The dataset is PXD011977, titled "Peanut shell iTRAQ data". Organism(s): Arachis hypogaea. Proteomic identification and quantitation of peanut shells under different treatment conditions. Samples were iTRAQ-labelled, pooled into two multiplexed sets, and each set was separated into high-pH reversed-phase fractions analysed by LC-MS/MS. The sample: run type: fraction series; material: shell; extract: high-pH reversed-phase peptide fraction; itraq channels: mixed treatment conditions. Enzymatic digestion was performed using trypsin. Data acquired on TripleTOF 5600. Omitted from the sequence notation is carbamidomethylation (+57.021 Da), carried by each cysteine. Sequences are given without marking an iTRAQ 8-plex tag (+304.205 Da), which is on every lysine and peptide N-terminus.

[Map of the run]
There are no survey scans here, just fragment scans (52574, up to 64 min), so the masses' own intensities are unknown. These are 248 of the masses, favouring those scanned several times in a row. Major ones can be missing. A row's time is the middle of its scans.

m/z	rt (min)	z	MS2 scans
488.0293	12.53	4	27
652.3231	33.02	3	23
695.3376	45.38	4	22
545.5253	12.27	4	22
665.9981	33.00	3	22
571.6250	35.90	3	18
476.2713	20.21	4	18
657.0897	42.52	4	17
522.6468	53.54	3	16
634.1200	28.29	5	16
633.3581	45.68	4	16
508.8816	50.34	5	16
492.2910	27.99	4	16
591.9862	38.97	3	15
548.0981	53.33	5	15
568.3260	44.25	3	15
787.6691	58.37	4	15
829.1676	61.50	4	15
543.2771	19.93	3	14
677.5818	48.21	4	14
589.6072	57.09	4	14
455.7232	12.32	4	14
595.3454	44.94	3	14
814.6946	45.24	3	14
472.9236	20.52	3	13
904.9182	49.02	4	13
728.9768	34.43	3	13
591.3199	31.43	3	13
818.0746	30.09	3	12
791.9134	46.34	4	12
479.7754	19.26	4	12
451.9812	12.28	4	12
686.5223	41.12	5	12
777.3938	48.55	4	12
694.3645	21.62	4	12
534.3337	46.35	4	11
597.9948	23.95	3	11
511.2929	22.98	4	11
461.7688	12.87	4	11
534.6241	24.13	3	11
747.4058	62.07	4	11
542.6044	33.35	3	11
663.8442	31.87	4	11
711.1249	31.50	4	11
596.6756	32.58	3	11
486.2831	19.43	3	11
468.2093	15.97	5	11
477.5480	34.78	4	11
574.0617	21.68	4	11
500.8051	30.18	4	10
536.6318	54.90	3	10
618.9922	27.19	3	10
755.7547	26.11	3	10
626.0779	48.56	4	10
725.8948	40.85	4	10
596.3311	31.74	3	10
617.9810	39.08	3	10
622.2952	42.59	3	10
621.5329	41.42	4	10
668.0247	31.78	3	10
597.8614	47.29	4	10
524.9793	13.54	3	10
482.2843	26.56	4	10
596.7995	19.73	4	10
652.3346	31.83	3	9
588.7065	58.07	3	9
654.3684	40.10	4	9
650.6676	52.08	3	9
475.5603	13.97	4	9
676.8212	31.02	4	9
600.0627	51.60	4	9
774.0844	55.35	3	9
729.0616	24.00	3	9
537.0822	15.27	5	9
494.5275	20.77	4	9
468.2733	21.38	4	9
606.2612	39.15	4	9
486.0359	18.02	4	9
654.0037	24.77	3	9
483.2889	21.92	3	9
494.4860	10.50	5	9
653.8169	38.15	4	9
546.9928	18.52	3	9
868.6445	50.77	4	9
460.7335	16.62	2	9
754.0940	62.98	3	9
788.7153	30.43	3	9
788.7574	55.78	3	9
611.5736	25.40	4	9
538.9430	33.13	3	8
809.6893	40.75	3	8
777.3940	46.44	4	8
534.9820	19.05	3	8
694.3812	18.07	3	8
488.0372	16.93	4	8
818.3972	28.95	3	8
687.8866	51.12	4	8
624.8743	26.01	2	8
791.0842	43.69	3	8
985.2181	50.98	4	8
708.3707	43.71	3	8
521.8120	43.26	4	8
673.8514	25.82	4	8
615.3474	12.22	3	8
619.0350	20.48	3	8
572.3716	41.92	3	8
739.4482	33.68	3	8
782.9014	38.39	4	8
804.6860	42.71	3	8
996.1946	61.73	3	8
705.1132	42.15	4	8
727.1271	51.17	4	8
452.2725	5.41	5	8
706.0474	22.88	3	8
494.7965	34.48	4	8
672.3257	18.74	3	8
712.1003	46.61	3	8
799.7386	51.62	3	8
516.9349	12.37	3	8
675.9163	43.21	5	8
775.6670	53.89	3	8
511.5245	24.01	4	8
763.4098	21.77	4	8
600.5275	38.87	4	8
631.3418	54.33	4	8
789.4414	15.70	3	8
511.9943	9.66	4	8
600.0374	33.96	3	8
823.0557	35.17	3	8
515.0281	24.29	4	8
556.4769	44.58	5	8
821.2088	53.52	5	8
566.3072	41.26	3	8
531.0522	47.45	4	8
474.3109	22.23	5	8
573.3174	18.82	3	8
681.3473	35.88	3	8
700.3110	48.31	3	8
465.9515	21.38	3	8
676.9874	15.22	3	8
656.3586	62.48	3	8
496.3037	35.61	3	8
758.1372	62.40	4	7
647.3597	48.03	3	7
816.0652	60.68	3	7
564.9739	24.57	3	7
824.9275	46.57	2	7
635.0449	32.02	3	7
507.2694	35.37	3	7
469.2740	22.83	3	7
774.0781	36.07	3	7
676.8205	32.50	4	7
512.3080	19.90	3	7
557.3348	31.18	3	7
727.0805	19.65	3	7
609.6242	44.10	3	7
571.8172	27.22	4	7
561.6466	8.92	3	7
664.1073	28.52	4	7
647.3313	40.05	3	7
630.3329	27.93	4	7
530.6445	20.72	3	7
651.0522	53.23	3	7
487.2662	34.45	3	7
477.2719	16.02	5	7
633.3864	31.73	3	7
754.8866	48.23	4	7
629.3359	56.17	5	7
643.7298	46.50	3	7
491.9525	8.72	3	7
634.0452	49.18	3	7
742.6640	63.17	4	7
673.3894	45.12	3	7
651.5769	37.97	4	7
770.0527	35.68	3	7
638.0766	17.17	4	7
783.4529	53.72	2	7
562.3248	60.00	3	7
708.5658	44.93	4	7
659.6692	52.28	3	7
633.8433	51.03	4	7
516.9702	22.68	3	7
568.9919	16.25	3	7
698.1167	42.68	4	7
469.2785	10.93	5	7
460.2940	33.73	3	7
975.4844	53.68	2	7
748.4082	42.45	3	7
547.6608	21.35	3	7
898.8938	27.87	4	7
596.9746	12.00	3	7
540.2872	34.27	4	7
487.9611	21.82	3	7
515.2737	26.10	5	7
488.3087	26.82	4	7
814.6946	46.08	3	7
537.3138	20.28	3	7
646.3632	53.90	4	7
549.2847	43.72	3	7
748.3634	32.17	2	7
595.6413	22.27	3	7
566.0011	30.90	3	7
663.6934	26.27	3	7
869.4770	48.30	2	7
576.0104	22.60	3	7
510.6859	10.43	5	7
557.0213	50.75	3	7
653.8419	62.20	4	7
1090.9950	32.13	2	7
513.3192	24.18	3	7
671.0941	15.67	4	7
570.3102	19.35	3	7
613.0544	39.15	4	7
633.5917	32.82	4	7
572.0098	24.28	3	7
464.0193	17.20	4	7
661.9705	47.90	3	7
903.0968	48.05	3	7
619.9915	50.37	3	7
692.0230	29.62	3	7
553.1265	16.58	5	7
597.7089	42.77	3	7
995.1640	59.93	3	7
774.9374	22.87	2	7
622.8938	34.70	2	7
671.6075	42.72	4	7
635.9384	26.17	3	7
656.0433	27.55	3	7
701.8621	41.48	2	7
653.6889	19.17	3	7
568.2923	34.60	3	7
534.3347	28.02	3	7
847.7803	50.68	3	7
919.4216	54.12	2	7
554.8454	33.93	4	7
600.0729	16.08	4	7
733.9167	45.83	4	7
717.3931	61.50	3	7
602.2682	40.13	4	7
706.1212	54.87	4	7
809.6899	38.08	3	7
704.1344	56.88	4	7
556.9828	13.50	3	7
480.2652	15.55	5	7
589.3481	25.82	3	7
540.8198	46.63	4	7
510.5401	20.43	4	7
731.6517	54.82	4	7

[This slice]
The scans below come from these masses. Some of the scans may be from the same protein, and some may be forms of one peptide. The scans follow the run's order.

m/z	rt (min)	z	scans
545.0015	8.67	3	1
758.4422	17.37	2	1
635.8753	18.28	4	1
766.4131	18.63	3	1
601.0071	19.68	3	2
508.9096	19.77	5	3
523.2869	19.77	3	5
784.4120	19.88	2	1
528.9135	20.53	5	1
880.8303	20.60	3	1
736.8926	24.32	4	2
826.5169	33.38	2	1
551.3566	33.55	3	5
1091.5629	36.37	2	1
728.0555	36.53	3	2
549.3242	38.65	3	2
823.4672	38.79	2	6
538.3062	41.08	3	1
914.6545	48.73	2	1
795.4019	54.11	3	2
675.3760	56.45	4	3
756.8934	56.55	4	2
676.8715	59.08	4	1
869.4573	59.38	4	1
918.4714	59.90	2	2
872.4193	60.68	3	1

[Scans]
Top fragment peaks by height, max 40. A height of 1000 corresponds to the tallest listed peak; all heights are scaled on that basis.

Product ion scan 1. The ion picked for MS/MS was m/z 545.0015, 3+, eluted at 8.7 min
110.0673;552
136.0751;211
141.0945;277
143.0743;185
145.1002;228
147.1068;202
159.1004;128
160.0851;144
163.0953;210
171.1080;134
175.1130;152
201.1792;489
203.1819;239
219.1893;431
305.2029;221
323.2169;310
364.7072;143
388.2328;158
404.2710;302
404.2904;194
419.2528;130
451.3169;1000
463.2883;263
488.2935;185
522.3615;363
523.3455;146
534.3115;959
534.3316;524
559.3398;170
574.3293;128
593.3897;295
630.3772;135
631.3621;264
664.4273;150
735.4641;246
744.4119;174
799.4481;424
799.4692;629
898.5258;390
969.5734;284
Peptide call: SAAPPAVAAAAK [very strong, 99%]
Marked peaks: 451.3169 = y1 | 463.2883 = b2 | 522.3615 = y2 | 534.3115 = b3 | 593.3897 = y3 | 631.3621 = b4 | 664.4273 = y4 | 735.4641 = y5 | 799.4692 = b6 | 898.5258 = b7 | 969.5734 = b8

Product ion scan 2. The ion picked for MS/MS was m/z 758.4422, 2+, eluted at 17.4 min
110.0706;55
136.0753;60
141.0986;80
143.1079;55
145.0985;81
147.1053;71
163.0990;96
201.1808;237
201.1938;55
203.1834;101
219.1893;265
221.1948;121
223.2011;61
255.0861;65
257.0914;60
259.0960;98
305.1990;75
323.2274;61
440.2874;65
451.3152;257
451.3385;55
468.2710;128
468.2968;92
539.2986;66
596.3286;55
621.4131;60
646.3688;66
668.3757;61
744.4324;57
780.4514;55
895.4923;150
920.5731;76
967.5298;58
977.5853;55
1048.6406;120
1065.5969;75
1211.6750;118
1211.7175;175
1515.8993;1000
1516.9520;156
Peptide call: YAGAIDAVK [very strong, 99%]
Marked peaks: 136.0753 = immonium Y | 440.2874 = a1 | 451.3152 = y1 | 468.2710 = b1 | 596.3286 = b3 | 621.4131 = y3 | 780.4514 = b5 | 895.4923 = b6 | 920.5731 = y6 | 977.5853 = y7 | 1048.6406 = y8 | 1065.5969 = b8 | 1515.8993 = precursor

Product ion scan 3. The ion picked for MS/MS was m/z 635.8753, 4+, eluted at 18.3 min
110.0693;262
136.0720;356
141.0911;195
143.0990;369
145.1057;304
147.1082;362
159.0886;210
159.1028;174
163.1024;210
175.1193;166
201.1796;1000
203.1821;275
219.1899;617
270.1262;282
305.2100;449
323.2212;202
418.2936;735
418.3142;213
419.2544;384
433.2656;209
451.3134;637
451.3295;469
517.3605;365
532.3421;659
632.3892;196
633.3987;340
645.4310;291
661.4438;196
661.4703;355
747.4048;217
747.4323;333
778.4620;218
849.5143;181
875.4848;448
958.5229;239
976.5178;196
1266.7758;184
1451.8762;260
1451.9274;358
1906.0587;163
Peptide call: IVDDQTISVDGKPIK [very strong, 99%]
Marked peaks: 305.2100 = cleaved tag | 418.2936 = b1 | 451.3134 = y1 | 517.3605 = b2 | 632.3892 = b3 | 633.3987 = y6^2 | 661.4438 = y3 | 747.4048 = b4 | 875.4848 = b5 | 958.5229 = b6-18 | 976.5178 = b6 | 1451.8762 = y8

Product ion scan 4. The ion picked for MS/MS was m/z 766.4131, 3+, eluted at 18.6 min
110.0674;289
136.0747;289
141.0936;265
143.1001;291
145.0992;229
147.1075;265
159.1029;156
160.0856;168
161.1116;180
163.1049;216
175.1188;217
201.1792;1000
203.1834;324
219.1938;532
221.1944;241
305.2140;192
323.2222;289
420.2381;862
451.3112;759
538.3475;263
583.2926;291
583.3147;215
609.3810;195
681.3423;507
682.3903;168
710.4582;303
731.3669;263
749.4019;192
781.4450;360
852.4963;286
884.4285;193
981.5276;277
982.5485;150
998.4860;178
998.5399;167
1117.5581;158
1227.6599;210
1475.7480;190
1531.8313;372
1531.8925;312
Peptide call: DYVVAEHQDLLTASK [very strong, 99%]
Marked peaks: 136.0747 = immonium Y | 305.2140 = cleaved tag | 420.2381 = b1 | 451.3112 = y1 | 538.3475 = y2 | 583.2926 = b2 | 609.3810 = y3 | 681.3423 = b9^2 | 781.4450 = b4 | 981.5276 = b6

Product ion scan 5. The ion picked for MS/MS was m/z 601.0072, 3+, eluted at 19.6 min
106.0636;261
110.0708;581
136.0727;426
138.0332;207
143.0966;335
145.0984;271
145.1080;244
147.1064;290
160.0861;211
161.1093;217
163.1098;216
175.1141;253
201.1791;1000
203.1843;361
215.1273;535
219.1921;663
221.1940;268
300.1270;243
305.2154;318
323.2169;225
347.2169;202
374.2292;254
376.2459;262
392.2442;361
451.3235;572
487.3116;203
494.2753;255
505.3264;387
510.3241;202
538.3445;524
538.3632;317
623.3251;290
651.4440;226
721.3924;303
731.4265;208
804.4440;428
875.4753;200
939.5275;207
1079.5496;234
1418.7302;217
Peptide call: SISETAADALSK [very strong, 99%]
Marked peaks: 392.2442 = b1 | 451.3235 = y1 | 487.3116 = b2-18 | 505.3264 = b2 | 538.3445 = y2 | 651.4440 = y3 | 721.3924 = b4 | 804.4440 = b5-18 | 875.4753 = b6-18 | 1079.5496 = b8

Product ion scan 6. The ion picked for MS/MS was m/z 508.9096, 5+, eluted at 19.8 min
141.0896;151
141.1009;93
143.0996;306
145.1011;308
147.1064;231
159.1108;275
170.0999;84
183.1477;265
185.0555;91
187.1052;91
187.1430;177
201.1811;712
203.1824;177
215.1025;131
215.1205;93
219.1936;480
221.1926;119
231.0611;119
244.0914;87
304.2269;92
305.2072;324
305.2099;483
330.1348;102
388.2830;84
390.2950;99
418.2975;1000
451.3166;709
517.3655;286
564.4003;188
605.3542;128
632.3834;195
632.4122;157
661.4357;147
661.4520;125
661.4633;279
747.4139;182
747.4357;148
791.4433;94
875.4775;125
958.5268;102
Same neutral mass as scan 3, at another charge. Shared peaks include scan 3's b1, b2, b3, b4, b5, y1 and y3.
Peptide call: IVDDQTISVDGKPIK [very strong, 99%]
Marked peaks: 305.2099 = cleaved tag | 390.2950 = a1 | 418.2975 = b1 | 451.3166 = y1 | 517.3655 = b2 | 564.4003 = y2 | 605.3542 = internal-DGK | 632.3834 = b3 | 661.4520 = y3 | 747.4139 = b4 | 875.4775 = b5 | 958.5268 = b6-18

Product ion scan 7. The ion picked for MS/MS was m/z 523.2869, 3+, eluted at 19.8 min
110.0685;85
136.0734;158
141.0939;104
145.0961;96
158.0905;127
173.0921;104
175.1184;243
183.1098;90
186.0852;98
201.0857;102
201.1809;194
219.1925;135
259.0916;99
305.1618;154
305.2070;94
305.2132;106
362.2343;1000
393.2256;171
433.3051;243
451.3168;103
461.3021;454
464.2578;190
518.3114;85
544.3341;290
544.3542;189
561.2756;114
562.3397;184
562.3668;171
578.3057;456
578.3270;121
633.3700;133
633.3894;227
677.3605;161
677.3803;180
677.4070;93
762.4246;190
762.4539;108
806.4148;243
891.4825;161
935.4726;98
Peptide call: GVTAEEVNAAFR [very strong, 99%]
Marked peaks: 145.0961 = internal-TA-28 | 158.0905 = y1-17 | 173.0921 = internal-TA | 175.1184 = y1 | 201.0857 = internal-AE | 259.0916 = internal-EE | 305.1618 = y2-17 | 305.2132 = cleaved tag | 362.2343 = b1 | 393.2256 = y3 | 433.3051 = a2 | 461.3021 = b2 | 464.2578 = y4 | 544.3341 = b3-18 | 561.2756 = y5-17 | 562.3397 = b3 | 578.3057 = y5 | 633.3894 = b4 | 677.3803 = y6 | 762.4246 = b5 | 806.4148 = y7 | 891.4825 = b6 | 935.4726 = y8

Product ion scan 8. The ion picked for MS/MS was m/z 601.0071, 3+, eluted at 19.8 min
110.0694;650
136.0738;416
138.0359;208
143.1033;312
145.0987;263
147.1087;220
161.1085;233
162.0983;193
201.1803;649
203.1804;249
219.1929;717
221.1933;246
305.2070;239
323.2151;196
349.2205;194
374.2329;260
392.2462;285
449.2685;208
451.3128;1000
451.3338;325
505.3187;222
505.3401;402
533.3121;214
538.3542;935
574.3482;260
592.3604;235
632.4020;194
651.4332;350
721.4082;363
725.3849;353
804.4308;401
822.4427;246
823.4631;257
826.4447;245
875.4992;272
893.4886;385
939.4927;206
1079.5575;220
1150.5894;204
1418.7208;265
The same precursor as scan 5 and at about the same time. Shared peaks include that scan's b1, b2, b4, b8, y1, y2 and y3.
Peptide call: SISETAADALSK [very strong, 99%]
Marked peaks: 392.2462 = b1 | 451.3128 = y1 | 505.3187 = b2 | 538.3542 = y2 | 574.3482 = b3-18 | 592.3604 = b3 | 651.4332 = y3 | 721.4082 = b4 | 804.4308 = b5-18 | 822.4427 = b5 | 893.4886 = b6 | 1079.5575 = b8 | 1150.5894 = b9

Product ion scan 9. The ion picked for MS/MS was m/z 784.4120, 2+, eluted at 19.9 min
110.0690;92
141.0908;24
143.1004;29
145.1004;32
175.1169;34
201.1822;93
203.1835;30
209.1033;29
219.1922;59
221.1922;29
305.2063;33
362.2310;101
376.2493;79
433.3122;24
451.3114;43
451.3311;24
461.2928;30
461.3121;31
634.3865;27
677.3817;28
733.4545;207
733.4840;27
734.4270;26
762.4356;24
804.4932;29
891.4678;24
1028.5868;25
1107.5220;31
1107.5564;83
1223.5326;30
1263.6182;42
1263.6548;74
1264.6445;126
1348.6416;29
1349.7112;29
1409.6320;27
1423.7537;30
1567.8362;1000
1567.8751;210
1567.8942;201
Same neutral mass as scan 7, in a different charge state and at about the same time. Recurring here: scan 7's b1, b5, b6, y1 and y6.
Peptide call: GVTAEEVNAAFR [strong, 90%]
Marked peaks: 175.1169 = y1 | 362.2310 = b1 | 433.3122 = a2 | 677.3817 = y6 | 762.4356 = b5 | 891.4678 = b6 | 1107.5564 = y10 | 1567.8362 = precursor

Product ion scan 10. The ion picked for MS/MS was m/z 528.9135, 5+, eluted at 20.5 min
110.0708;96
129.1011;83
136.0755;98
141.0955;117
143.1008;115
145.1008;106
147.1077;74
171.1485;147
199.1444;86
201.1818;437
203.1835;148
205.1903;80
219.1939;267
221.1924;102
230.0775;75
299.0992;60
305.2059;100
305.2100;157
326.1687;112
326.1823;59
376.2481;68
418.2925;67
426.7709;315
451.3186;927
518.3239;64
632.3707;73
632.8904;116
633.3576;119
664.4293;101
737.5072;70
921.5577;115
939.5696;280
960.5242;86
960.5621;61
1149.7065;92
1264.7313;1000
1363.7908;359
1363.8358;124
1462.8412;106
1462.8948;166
Peptide call: KDSPLDVVVVNDSGGVK [very strong, 99%]
Marked peaks: 171.1485 = internal-VV-28 | 199.1444 = internal-VV | 230.0775 = internal-ND | 305.2100 = cleaved tag | 326.1687 = internal-PLD | 426.7709 = b2^2 | 451.3186 = y1 | 664.4293 = y4 | 737.5072 = b1 | 921.5577 = b3-18 | 939.5696 = b3 | 1149.7065 = b5 | 1264.7313 = b6 | 1363.7908 = b7 | 1462.8948 = b8

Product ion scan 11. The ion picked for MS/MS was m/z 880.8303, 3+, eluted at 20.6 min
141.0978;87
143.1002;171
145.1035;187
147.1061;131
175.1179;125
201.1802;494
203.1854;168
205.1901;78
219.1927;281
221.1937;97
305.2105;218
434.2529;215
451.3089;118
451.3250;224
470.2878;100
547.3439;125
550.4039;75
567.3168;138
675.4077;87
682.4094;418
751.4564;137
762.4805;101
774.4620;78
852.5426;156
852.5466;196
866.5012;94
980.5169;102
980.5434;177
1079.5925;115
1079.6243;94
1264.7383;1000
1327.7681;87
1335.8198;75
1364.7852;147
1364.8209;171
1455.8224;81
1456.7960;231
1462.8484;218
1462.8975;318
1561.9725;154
Peptide call: KDSPLDVVVVNDSGGVK [very strong, 99%]
Marked peaks: 451.3250 = y1 | 470.2878 = b3^2 | 682.4094 = b7^2 | 751.4564 = y5 | 852.5426 = b2 | 866.5012 = y6 | 980.5434 = y7 | 1079.5925 = y8 | 1264.7383 = b6 | 1462.8484 = b8

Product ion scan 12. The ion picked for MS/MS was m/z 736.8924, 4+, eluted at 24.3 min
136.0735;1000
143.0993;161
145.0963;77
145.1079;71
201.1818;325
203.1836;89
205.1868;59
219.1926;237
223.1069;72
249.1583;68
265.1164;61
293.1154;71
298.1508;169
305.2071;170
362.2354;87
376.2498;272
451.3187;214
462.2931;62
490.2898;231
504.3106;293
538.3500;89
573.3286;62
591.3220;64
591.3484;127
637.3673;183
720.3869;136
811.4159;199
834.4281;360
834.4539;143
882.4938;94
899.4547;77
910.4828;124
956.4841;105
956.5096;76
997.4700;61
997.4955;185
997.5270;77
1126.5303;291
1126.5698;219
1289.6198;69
Peptide call: GQFFDGVGTAQYKDEELK [strong, 90%]
Marked peaks: 136.0735 = immonium Y | 362.2354 = b1 | 451.3187 = y1 | 462.2931 = a2 | 490.2898 = b2 | 637.3673 = b3 | 899.4547 = b5 | 956.4841 = b6 | 1126.5698 = b15^2

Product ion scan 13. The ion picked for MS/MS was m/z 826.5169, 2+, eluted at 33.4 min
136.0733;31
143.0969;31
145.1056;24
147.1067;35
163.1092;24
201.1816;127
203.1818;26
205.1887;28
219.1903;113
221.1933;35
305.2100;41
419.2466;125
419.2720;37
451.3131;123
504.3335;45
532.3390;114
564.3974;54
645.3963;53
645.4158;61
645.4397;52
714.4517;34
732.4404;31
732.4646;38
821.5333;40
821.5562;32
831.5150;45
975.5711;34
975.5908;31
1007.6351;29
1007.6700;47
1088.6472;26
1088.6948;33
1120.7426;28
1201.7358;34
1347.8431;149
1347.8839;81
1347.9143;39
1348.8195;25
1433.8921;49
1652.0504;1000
Peptide call: NLLSVSGILK [very strong, 99%]
Marked peaks: 305.2100 = cleaved tag | 419.2466 = b1 | 451.3131 = y1 | 504.3335 = a2 | 532.3390 = b2 | 564.3974 = y2 | 645.4158 = b3 | 714.4517 = b4-18 | 732.4646 = b4 | 821.5333 = y5 | 831.5150 = b5 | 975.5711 = b7 | 1007.6351 = y7 | 1088.6472 = b8 | 1201.7358 = b9 | 1652.0504 = precursor

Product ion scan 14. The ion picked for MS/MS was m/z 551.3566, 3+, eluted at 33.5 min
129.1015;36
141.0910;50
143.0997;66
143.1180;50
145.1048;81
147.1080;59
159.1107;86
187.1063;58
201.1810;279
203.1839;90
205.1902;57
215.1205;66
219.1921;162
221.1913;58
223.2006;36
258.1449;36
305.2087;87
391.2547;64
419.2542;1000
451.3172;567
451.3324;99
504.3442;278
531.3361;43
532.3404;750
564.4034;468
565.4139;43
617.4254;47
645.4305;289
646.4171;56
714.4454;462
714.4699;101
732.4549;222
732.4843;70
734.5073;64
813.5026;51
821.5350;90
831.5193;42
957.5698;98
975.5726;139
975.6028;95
Same neutral mass as scan 13, at another charge and at about the same time. Recurring here: that scan's b2, b3, b4, b5, b7, y1, y2 and y5.
Peptide call: NLLSVSGILK [very strong, 99%]
Marked peaks: 159.1107 = internal-SV-28 | 187.1063 = internal-SV | 258.1449 = internal-SGI | 391.2547 = a1 | 419.2542 = b1 | 451.3172 = y1 | 504.3442 = a2 | 532.3404 = b2 | 564.4034 = y2 | 617.4254 = a3 | 645.4305 = b3 | 714.4454 = b4-18 | 732.4549 = b4 | 734.5073 = y4 | 813.5026 = b5-18 | 821.5350 = y5 | 831.5193 = b5 | 957.5698 = b7-18 | 975.5726 = b7

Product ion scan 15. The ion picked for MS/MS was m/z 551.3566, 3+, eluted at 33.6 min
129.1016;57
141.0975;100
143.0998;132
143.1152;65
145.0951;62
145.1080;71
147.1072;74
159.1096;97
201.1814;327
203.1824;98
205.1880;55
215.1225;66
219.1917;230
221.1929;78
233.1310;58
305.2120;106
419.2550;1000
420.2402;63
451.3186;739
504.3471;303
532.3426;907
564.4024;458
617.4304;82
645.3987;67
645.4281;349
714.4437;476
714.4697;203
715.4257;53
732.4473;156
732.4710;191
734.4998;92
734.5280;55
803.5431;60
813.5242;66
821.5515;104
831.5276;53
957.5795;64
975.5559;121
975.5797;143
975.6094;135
Same precursor as scan 14 and at about the same time. Shared peaks include that scan's b3, b4, b5, b7, y1, y2, y4 and y5.
Peptide call: NLLSVSGILK [very strong, 99%]
Marked peaks: 305.2120 = cleaved tag | 419.2550 = b1 | 451.3186 = y1 | 504.3471 = a2 | 532.3426 = b2 | 564.4024 = y2 | 617.4304 = a3 | 645.4281 = b3 | 714.4437 = b4-18 | 715.4257 = b4-17 | 732.4473 = b4 | 734.4998 = y4 | 803.5431 = y5-18 | 813.5242 = b5-18 | 821.5515 = y5 | 831.5276 = b5 | 957.5795 = b7-18 | 975.5797 = b7

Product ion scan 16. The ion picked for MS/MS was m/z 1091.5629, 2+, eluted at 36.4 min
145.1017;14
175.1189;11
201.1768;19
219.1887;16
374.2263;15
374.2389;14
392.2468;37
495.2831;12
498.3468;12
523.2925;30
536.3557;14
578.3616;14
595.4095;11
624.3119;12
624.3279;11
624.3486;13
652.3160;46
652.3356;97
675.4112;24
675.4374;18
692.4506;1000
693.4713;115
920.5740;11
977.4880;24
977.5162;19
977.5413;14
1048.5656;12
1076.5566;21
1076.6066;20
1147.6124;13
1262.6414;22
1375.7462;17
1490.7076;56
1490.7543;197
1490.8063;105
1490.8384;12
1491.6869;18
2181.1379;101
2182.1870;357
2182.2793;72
Peptide call: SMEPVEVADIDPPPLIR [very strong, 99%]
Marked peaks: 175.1189 = y1 | 392.2468 = b1 | 498.3468 = y4 | 523.2925 = b2 | 578.3616 = y5-17 | 595.4095 = y5 | 624.3279 = a3 | 652.3356 = b3 | 675.4374 = y6-17 | 692.4506 = y6 | 920.5740 = y8 | 977.4880 = b6 | 1076.5566 = b7 | 1147.6124 = b8 | 1262.6414 = b9 | 1375.7462 = b10 | 1490.7543 = b11 | 2182.1870 = precursor

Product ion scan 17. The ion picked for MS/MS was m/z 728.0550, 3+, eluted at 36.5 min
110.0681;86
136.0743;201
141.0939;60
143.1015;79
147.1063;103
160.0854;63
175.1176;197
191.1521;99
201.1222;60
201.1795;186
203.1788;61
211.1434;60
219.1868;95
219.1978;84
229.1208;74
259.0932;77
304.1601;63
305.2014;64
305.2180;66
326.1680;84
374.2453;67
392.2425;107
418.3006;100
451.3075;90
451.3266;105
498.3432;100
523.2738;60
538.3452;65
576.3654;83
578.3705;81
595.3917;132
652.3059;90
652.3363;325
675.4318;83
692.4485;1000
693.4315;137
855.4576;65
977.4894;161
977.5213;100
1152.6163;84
Same neutral mass as scan 16, in a different charge state and at about the same time. Recurring here: scan 16's b1, b3, b6, y1, y4 and y6.
Peptide call: SMEPVEVADIDPPPLIR [strong, 90%]
Marked peaks: 175.1176 = y1 | 211.1434 = internal-PL | 326.1680 = internal-EPV | 392.2425 = b1 | 498.3432 = y4 | 578.3705 = y5-17 | 595.3917 = y5 | 652.3363 = b3 | 675.4318 = y6-17 | 692.4485 = y6 | 977.4894 = b6

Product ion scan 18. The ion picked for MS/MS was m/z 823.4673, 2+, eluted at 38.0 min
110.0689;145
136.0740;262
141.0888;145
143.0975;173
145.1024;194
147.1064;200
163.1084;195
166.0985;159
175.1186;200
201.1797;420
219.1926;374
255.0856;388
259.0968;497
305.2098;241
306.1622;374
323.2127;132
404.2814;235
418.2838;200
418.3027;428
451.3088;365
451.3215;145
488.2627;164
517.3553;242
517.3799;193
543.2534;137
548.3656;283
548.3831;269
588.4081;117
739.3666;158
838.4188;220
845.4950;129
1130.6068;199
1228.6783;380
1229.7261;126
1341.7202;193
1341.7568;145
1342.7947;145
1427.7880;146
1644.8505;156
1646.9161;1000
Peptide call: LVANLITEAGANR [very strong, 99%]
Marked peaks: 175.1186 = y1 | 418.3027 = b1 | 488.2627 = y5 | 517.3553 = b2 | 588.4081 = b3 | 1228.6783 = y12 | 1229.7261 = b9

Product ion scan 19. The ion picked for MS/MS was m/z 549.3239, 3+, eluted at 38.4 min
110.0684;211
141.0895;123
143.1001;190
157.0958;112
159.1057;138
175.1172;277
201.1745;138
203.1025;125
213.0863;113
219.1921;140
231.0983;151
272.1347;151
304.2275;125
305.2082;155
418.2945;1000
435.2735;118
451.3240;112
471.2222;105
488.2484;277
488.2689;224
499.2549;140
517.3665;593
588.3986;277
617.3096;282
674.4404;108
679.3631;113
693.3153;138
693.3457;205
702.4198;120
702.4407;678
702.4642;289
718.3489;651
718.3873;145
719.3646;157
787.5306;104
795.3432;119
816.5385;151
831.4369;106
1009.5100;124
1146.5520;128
Same neutral mass as scan 18, in a different charge state and at about the same time. The peaks in common include scan 18's b1, b2, b3 and y1.
Peptide call: LVANLITEAGANR [very strong, 99%]
Marked peaks: 175.1172 = y1 | 203.1025 = internal-TE-28 | 213.0863 = internal-TE-18 | 231.0983 = internal-TE | 272.1347 = y2-17 | 418.2945 = b1 | 471.2222 = y5-17 | 488.2484 = y5 | 517.3665 = b2 | 588.3986 = b3 | 617.3096 = y6 | 702.4407 = b4 | 718.3489 = y7 | 831.4369 = y8

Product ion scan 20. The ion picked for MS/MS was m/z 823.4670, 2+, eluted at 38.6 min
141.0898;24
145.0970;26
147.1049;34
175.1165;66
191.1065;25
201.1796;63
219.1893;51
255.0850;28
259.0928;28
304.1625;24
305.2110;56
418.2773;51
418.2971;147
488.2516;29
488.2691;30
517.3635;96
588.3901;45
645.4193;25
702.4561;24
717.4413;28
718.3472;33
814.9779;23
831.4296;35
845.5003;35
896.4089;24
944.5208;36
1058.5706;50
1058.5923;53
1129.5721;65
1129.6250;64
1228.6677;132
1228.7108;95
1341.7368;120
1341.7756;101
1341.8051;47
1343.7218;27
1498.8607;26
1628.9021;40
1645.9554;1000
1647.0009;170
Same precursor as scan 18. The peaks in common include scan 18's b1, b2, y1, y5 and y12.
Peptide call: LVANLITEAGANR [very strong, 99%]
Marked peaks: 175.1165 = y1 | 305.2110 = cleaved tag | 418.2971 = b1 | 488.2516 = y5 | 517.3635 = b2 | 702.4561 = b4 | 718.3472 = y7 | 814.9779 = precursor-17^2 | 831.4296 = y8 | 944.5208 = y9 | 1058.5706 = y10 | 1228.6677 = y12 | 1645.9554 = precursor

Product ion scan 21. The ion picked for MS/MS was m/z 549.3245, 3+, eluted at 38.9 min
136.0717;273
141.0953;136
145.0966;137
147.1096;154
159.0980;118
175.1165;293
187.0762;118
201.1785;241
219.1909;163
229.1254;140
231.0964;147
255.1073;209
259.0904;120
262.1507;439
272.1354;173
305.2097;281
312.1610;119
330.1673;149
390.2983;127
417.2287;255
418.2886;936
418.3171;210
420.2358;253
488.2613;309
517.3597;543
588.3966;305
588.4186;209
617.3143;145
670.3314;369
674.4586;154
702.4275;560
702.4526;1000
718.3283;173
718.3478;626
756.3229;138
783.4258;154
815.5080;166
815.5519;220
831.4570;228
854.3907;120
Same precursor as scan 19 and at about the same time. The peaks in common include that scan's b1, b2, b3, b4, y1 and y7.
Peptide call: LVANLITEAGANR [very strong, 99%]
Marked peaks: 175.1165 = y1 | 231.0964 = internal-TE | 272.1354 = y2-17 | 305.2097 = cleaved tag | 390.2983 = a1 | 417.2287 = y4 | 418.2886 = b1 | 488.2613 = y5 | 517.3597 = b2 | 588.3966 = b3 | 702.4526 = b4 | 718.3478 = y7

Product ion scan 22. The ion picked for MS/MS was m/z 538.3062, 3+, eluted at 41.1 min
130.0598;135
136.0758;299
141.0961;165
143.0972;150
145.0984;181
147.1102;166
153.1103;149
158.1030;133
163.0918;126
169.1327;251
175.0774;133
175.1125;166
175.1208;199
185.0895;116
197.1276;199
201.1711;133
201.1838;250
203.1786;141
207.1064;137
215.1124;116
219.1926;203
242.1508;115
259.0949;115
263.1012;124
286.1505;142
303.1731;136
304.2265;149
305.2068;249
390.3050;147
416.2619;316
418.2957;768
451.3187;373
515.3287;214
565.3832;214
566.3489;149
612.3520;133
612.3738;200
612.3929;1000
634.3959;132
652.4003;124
Peptide call: LFSSFDPVIQR [very strong, 99%]
Marked peaks: 175.1208 = y1 | 286.1505 = y2-17 | 303.1731 = y2 | 390.3050 = a1 | 416.2619 = y3 | 418.2957 = b1 | 515.3287 = y4 | 612.3738 = y5 | 634.3959 = b3-18 | 652.4003 = b3

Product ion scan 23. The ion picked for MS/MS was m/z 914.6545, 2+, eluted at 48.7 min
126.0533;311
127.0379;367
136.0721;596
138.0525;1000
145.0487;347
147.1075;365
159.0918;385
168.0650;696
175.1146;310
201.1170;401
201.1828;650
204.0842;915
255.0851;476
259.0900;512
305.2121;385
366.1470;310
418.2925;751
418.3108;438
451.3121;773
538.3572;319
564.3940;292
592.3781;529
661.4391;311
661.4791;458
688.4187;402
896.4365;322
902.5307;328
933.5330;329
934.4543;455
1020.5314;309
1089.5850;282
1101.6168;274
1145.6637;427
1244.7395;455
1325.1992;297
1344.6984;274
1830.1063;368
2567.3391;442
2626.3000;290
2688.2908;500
Peptide call: none found

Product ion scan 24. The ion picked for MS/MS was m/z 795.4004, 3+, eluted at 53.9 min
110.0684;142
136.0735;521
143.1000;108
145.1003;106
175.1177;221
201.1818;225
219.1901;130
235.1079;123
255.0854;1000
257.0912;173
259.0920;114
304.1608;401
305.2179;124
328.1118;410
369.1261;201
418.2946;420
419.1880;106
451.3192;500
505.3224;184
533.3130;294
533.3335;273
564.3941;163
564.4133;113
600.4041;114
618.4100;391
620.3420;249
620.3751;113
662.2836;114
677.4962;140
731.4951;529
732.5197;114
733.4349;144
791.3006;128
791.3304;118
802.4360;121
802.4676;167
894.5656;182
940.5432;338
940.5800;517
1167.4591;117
Peptide call: not identified

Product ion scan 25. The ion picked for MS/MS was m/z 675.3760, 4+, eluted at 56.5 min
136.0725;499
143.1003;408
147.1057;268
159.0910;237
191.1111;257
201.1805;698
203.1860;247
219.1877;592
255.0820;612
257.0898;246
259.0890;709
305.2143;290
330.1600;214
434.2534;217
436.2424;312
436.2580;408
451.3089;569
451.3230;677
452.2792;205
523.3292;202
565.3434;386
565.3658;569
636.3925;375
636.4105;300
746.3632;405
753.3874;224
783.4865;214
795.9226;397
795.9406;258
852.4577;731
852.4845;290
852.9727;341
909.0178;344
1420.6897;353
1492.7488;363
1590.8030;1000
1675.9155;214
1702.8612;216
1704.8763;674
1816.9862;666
Peptide call: MLNEDELRDAVLLVFANK [very strong, 99%]
Marked peaks: 305.2143 = cleaved tag | 436.2580 = b1 | 451.3230 = y1 | 565.3658 = y2 | 636.3925 = y3 | 746.3632 = b10^2 | 783.4865 = y4 | 795.9226 = b11^2 | 852.4577 = b12^2 | 1420.6897 = b9 | 1590.8030 = b11 | 1816.9862 = b13

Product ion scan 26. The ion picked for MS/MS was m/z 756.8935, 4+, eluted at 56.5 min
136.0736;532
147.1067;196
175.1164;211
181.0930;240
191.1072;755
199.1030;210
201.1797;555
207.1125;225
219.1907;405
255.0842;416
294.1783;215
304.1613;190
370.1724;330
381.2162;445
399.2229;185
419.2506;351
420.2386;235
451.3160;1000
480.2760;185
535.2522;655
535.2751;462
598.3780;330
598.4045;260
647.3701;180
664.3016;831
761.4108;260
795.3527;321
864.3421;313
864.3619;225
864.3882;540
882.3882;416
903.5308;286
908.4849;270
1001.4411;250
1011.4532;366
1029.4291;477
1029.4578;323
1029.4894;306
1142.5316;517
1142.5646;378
Peptide call: DDEMSFIPTLSVPSNALSFAFK [strong, 90%]
Marked peaks: 370.1724 = internal-PSNA | 399.2229 = internal-PTLS | 420.2386 = b1 | 451.3160 = y1 | 535.2751 = b2 | 598.3780 = y2 | 664.3016 = b3 | 795.3527 = b4 | 864.3619 = b5-18 | 882.3882 = b5 | 903.5308 = y5 | 1011.4532 = b6-18 | 1029.4578 = b6 | 1142.5316 = b7

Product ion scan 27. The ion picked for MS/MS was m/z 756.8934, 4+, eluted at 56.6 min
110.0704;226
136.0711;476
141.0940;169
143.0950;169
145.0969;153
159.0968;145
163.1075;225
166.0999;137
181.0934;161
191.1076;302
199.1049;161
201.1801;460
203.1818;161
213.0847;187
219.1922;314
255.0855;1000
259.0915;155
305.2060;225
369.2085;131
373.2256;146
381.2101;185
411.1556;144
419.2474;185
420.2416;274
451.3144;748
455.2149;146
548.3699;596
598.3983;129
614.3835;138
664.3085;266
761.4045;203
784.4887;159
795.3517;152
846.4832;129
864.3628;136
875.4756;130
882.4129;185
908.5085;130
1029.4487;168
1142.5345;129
The same precursor as scan 26 and at about the same time. Shared peaks include scan 26's b1, b3, b4, b6, b7 and y1.
Peptide call: DDEMSFIPTLSVPSNALSFAFK [strong, 90%]
Marked peaks: 420.2416 = b1 | 451.3144 = y1 | 664.3085 = b3 | 795.3517 = b4 | 864.3628 = b5-18 | 1029.4487 = b6 | 1142.5345 = b7

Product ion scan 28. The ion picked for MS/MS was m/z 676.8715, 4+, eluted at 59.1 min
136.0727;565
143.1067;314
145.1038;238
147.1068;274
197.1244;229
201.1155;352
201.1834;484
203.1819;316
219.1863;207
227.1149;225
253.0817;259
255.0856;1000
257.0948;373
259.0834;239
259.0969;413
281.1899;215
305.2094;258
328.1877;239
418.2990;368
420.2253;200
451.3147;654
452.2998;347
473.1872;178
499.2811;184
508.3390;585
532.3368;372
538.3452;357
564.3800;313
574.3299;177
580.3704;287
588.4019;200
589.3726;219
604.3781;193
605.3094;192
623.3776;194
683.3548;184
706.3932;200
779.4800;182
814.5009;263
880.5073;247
Peptide call: not identified

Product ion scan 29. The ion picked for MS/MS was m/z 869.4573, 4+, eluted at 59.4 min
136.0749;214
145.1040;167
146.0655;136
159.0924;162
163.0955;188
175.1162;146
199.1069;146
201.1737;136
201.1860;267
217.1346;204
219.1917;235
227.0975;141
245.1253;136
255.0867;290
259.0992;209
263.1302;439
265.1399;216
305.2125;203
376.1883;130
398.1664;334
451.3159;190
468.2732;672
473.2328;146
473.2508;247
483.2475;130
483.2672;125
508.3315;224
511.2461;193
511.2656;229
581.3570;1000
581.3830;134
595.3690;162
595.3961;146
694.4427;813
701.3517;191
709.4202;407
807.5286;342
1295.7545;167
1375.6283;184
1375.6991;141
Peptide call: YIILN[Deamidated]GSGATPEGNIPFLDLFDINSGK [weak, 45%]; alternatively YIILNGSGATPEGNIPFLDLFDINSGK via the M+1 peak [very weak, 15%]; alternatively YIILNGSGATPEGN[Deamidated]IPFLDLFDINSGK [very weak, 10%]
Marked peaks, taking the likeliest candidate: 136.0749 = immonium Y | 199.1069 = internal-TP | 217.1346 = internal-PF-28 | 245.1253 = internal-PF | 305.2125 = cleaved tag | 398.1664 = internal-PEGN | 451.3159 = y1 | 468.2732 = b1 | 508.3315 = y2 | 511.2461 = internal-PEGNI | 581.3570 = b2 | 595.3690 = y3 | 694.4427 = b3 | 709.4202 = y4 | 807.5286 = b4

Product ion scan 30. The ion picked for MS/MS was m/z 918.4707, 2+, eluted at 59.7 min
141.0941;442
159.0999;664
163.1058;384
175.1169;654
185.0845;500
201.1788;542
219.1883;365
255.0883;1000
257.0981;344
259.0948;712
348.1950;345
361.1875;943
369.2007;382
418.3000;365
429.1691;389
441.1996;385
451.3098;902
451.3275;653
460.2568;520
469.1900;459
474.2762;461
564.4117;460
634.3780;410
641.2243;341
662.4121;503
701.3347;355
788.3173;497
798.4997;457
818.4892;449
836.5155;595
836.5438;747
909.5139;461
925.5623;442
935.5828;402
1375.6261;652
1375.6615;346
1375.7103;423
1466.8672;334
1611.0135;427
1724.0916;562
Peptide call: not identified

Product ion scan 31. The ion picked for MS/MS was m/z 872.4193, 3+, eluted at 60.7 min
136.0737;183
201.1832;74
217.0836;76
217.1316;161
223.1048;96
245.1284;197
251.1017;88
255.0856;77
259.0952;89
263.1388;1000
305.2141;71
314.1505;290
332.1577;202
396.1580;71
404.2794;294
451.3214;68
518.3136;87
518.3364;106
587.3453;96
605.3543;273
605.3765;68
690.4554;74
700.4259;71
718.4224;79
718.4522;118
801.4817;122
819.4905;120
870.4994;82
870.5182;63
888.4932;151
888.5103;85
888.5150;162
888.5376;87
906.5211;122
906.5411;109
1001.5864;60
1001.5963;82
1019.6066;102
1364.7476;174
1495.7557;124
Peptide call: VNSLTSIDTEMPFSYYSLPF [strong, 90%]
Marked peaks: 136.0737 = immonium Y | 217.0836 = internal-DT | 245.1284 = y2-18 | 251.1017 = internal-SY | 263.1388 = y2 | 305.2141 = cleaved tag | 404.2794 = b1 | 587.3453 = b3-18 | 605.3543 = b3 | 700.4259 = b4-18 | 718.4522 = b4 | 801.4817 = b5-18 | 819.4905 = b5 | 888.5103 = b6-18 | 906.5211 = b6 | 1001.5963 = b7-18 | 1019.6066 = b7 | 1364.7476 = b10 | 1495.7557 = b11

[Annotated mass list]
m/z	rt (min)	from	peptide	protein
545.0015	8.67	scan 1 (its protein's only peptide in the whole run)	SAAPPAVAAAAK	Hyaluronan/mRNA-binding protein domain-containing protein (A0A445BDJ1) (rests on one peptide)
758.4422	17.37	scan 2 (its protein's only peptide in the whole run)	YAGAIDAVK	Mitochondrial carnitine/acylcarnitine carrier-like protein (A0A444WVX3) (rests on one peptide)
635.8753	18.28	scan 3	IVDDQTISVDGKPIK	Glyceraldehyde-3-phosphate dehydrogenase (A0A445CD15)
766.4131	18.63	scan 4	DYVVAEHQDLLTASK	Uncharacterized protein (A0A444WN32)
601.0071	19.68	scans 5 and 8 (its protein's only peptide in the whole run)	SISETAADALSK	a variant or close relative of Protoporphyrinogen oxidase (A0A445BLL4) (rests on one peptide)
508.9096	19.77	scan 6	IVDDQTISVDGKPIK	Glyceraldehyde-3-phosphate dehydrogenase (A0A445CD15)
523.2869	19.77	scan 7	GVTAEEVNAAFR	Glyceraldehyde-3-phosphate dehydrogenase (A0A445CD15)
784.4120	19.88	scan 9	GVTAEEVNAAFR	Glyceraldehyde-3-phosphate dehydrogenase (A0A445CD15)
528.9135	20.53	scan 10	KDSPLDVVVVNDSGGVK	Glyceraldehyde-3-phosphate dehydrogenase (A0A445CD15)
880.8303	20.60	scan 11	KDSPLDVVVVNDSGGVK	Glyceraldehyde-3-phosphate dehydrogenase (A0A445CD15)
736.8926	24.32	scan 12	GQFFDGVGTAQYKDEELK	Outer envelope pore protein 37, chloroplastic (A0A445EKL3)
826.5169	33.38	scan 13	NLLSVSGILK	Outer envelope pore protein 37, chloroplastic (A0A445EKL3)
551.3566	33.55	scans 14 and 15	NLLSVSGILK	Outer envelope pore protein 37, chloroplastic (A0A445EKL3)
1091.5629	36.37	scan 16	SMEPVEVADIDPPPLIR	Uncharacterized protein (A0A444WN32)
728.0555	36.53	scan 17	SMEPVEVADIDPPPLIR	Uncharacterized protein (A0A444WN32)
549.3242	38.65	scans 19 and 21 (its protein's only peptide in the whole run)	LVANLITEAGANR	ribose-phosphate diphosphokinase (A0A445EIR7) (rests on one peptide)
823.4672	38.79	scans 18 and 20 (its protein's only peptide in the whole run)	LVANLITEAGANR	ribose-phosphate diphosphokinase (A0A445EIR7) (rests on one peptide)
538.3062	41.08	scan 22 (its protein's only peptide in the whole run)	LFSSFDPVIQR	TOG domain-containing protein (A0A444YMG4) (rests on one peptide)
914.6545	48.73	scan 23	unknown	-
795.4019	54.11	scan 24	unknown	-
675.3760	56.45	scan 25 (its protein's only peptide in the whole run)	MLNEDELRDAVLLVFANK	ADP-ribosylation factor (A0A445BLT5) (rests on one peptide)
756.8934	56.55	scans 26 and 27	DDEMSFIPTLSVPSNALSFAFK	Outer envelope pore protein 37, chloroplastic (A0A445EKL3)
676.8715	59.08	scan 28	unknown	-
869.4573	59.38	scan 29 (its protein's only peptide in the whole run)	YIILN[Deamidated]GSGATPEGNIPFLDLFDINSGK (only a guess)	Probable glutamyl endopeptidase, chloroplastic (A0A445CMP0), if the peptide is right (rests on one peptide)
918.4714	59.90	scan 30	unknown	-
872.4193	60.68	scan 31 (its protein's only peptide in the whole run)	VNSLTSIDTEMPFSYYSLPF	Major facilitator superfamily (MFS) profile domain-containing protein (A0A445AVP1) (rests on one peptide)

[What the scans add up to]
- Scans 3, 6, 7, 9, 10 and 11: 3 peptides of Glyceraldehyde-3-phosphate dehydrogenase (Ahy_A07g034900, A0A445CD15). These scans cover residues 108-124, 145-159 and 339-350 of its 452 residues.
- Scans 4, 16 and 17: 2 peptides of Uncharacterized protein (Ahy_Scaffold9g108574, A0A444WN32). These scans cover residues 567-581 and 1501-1517 of its 1530 residues.
- Scans 12, 13, 14, 15, 26 and 27: 3 peptides of Outer envelope pore protein 37, chloroplastic (Ahy_A01g000592, A0A445EKL3). These scans cover residues 181-208 and 215-236 of its 371 residues.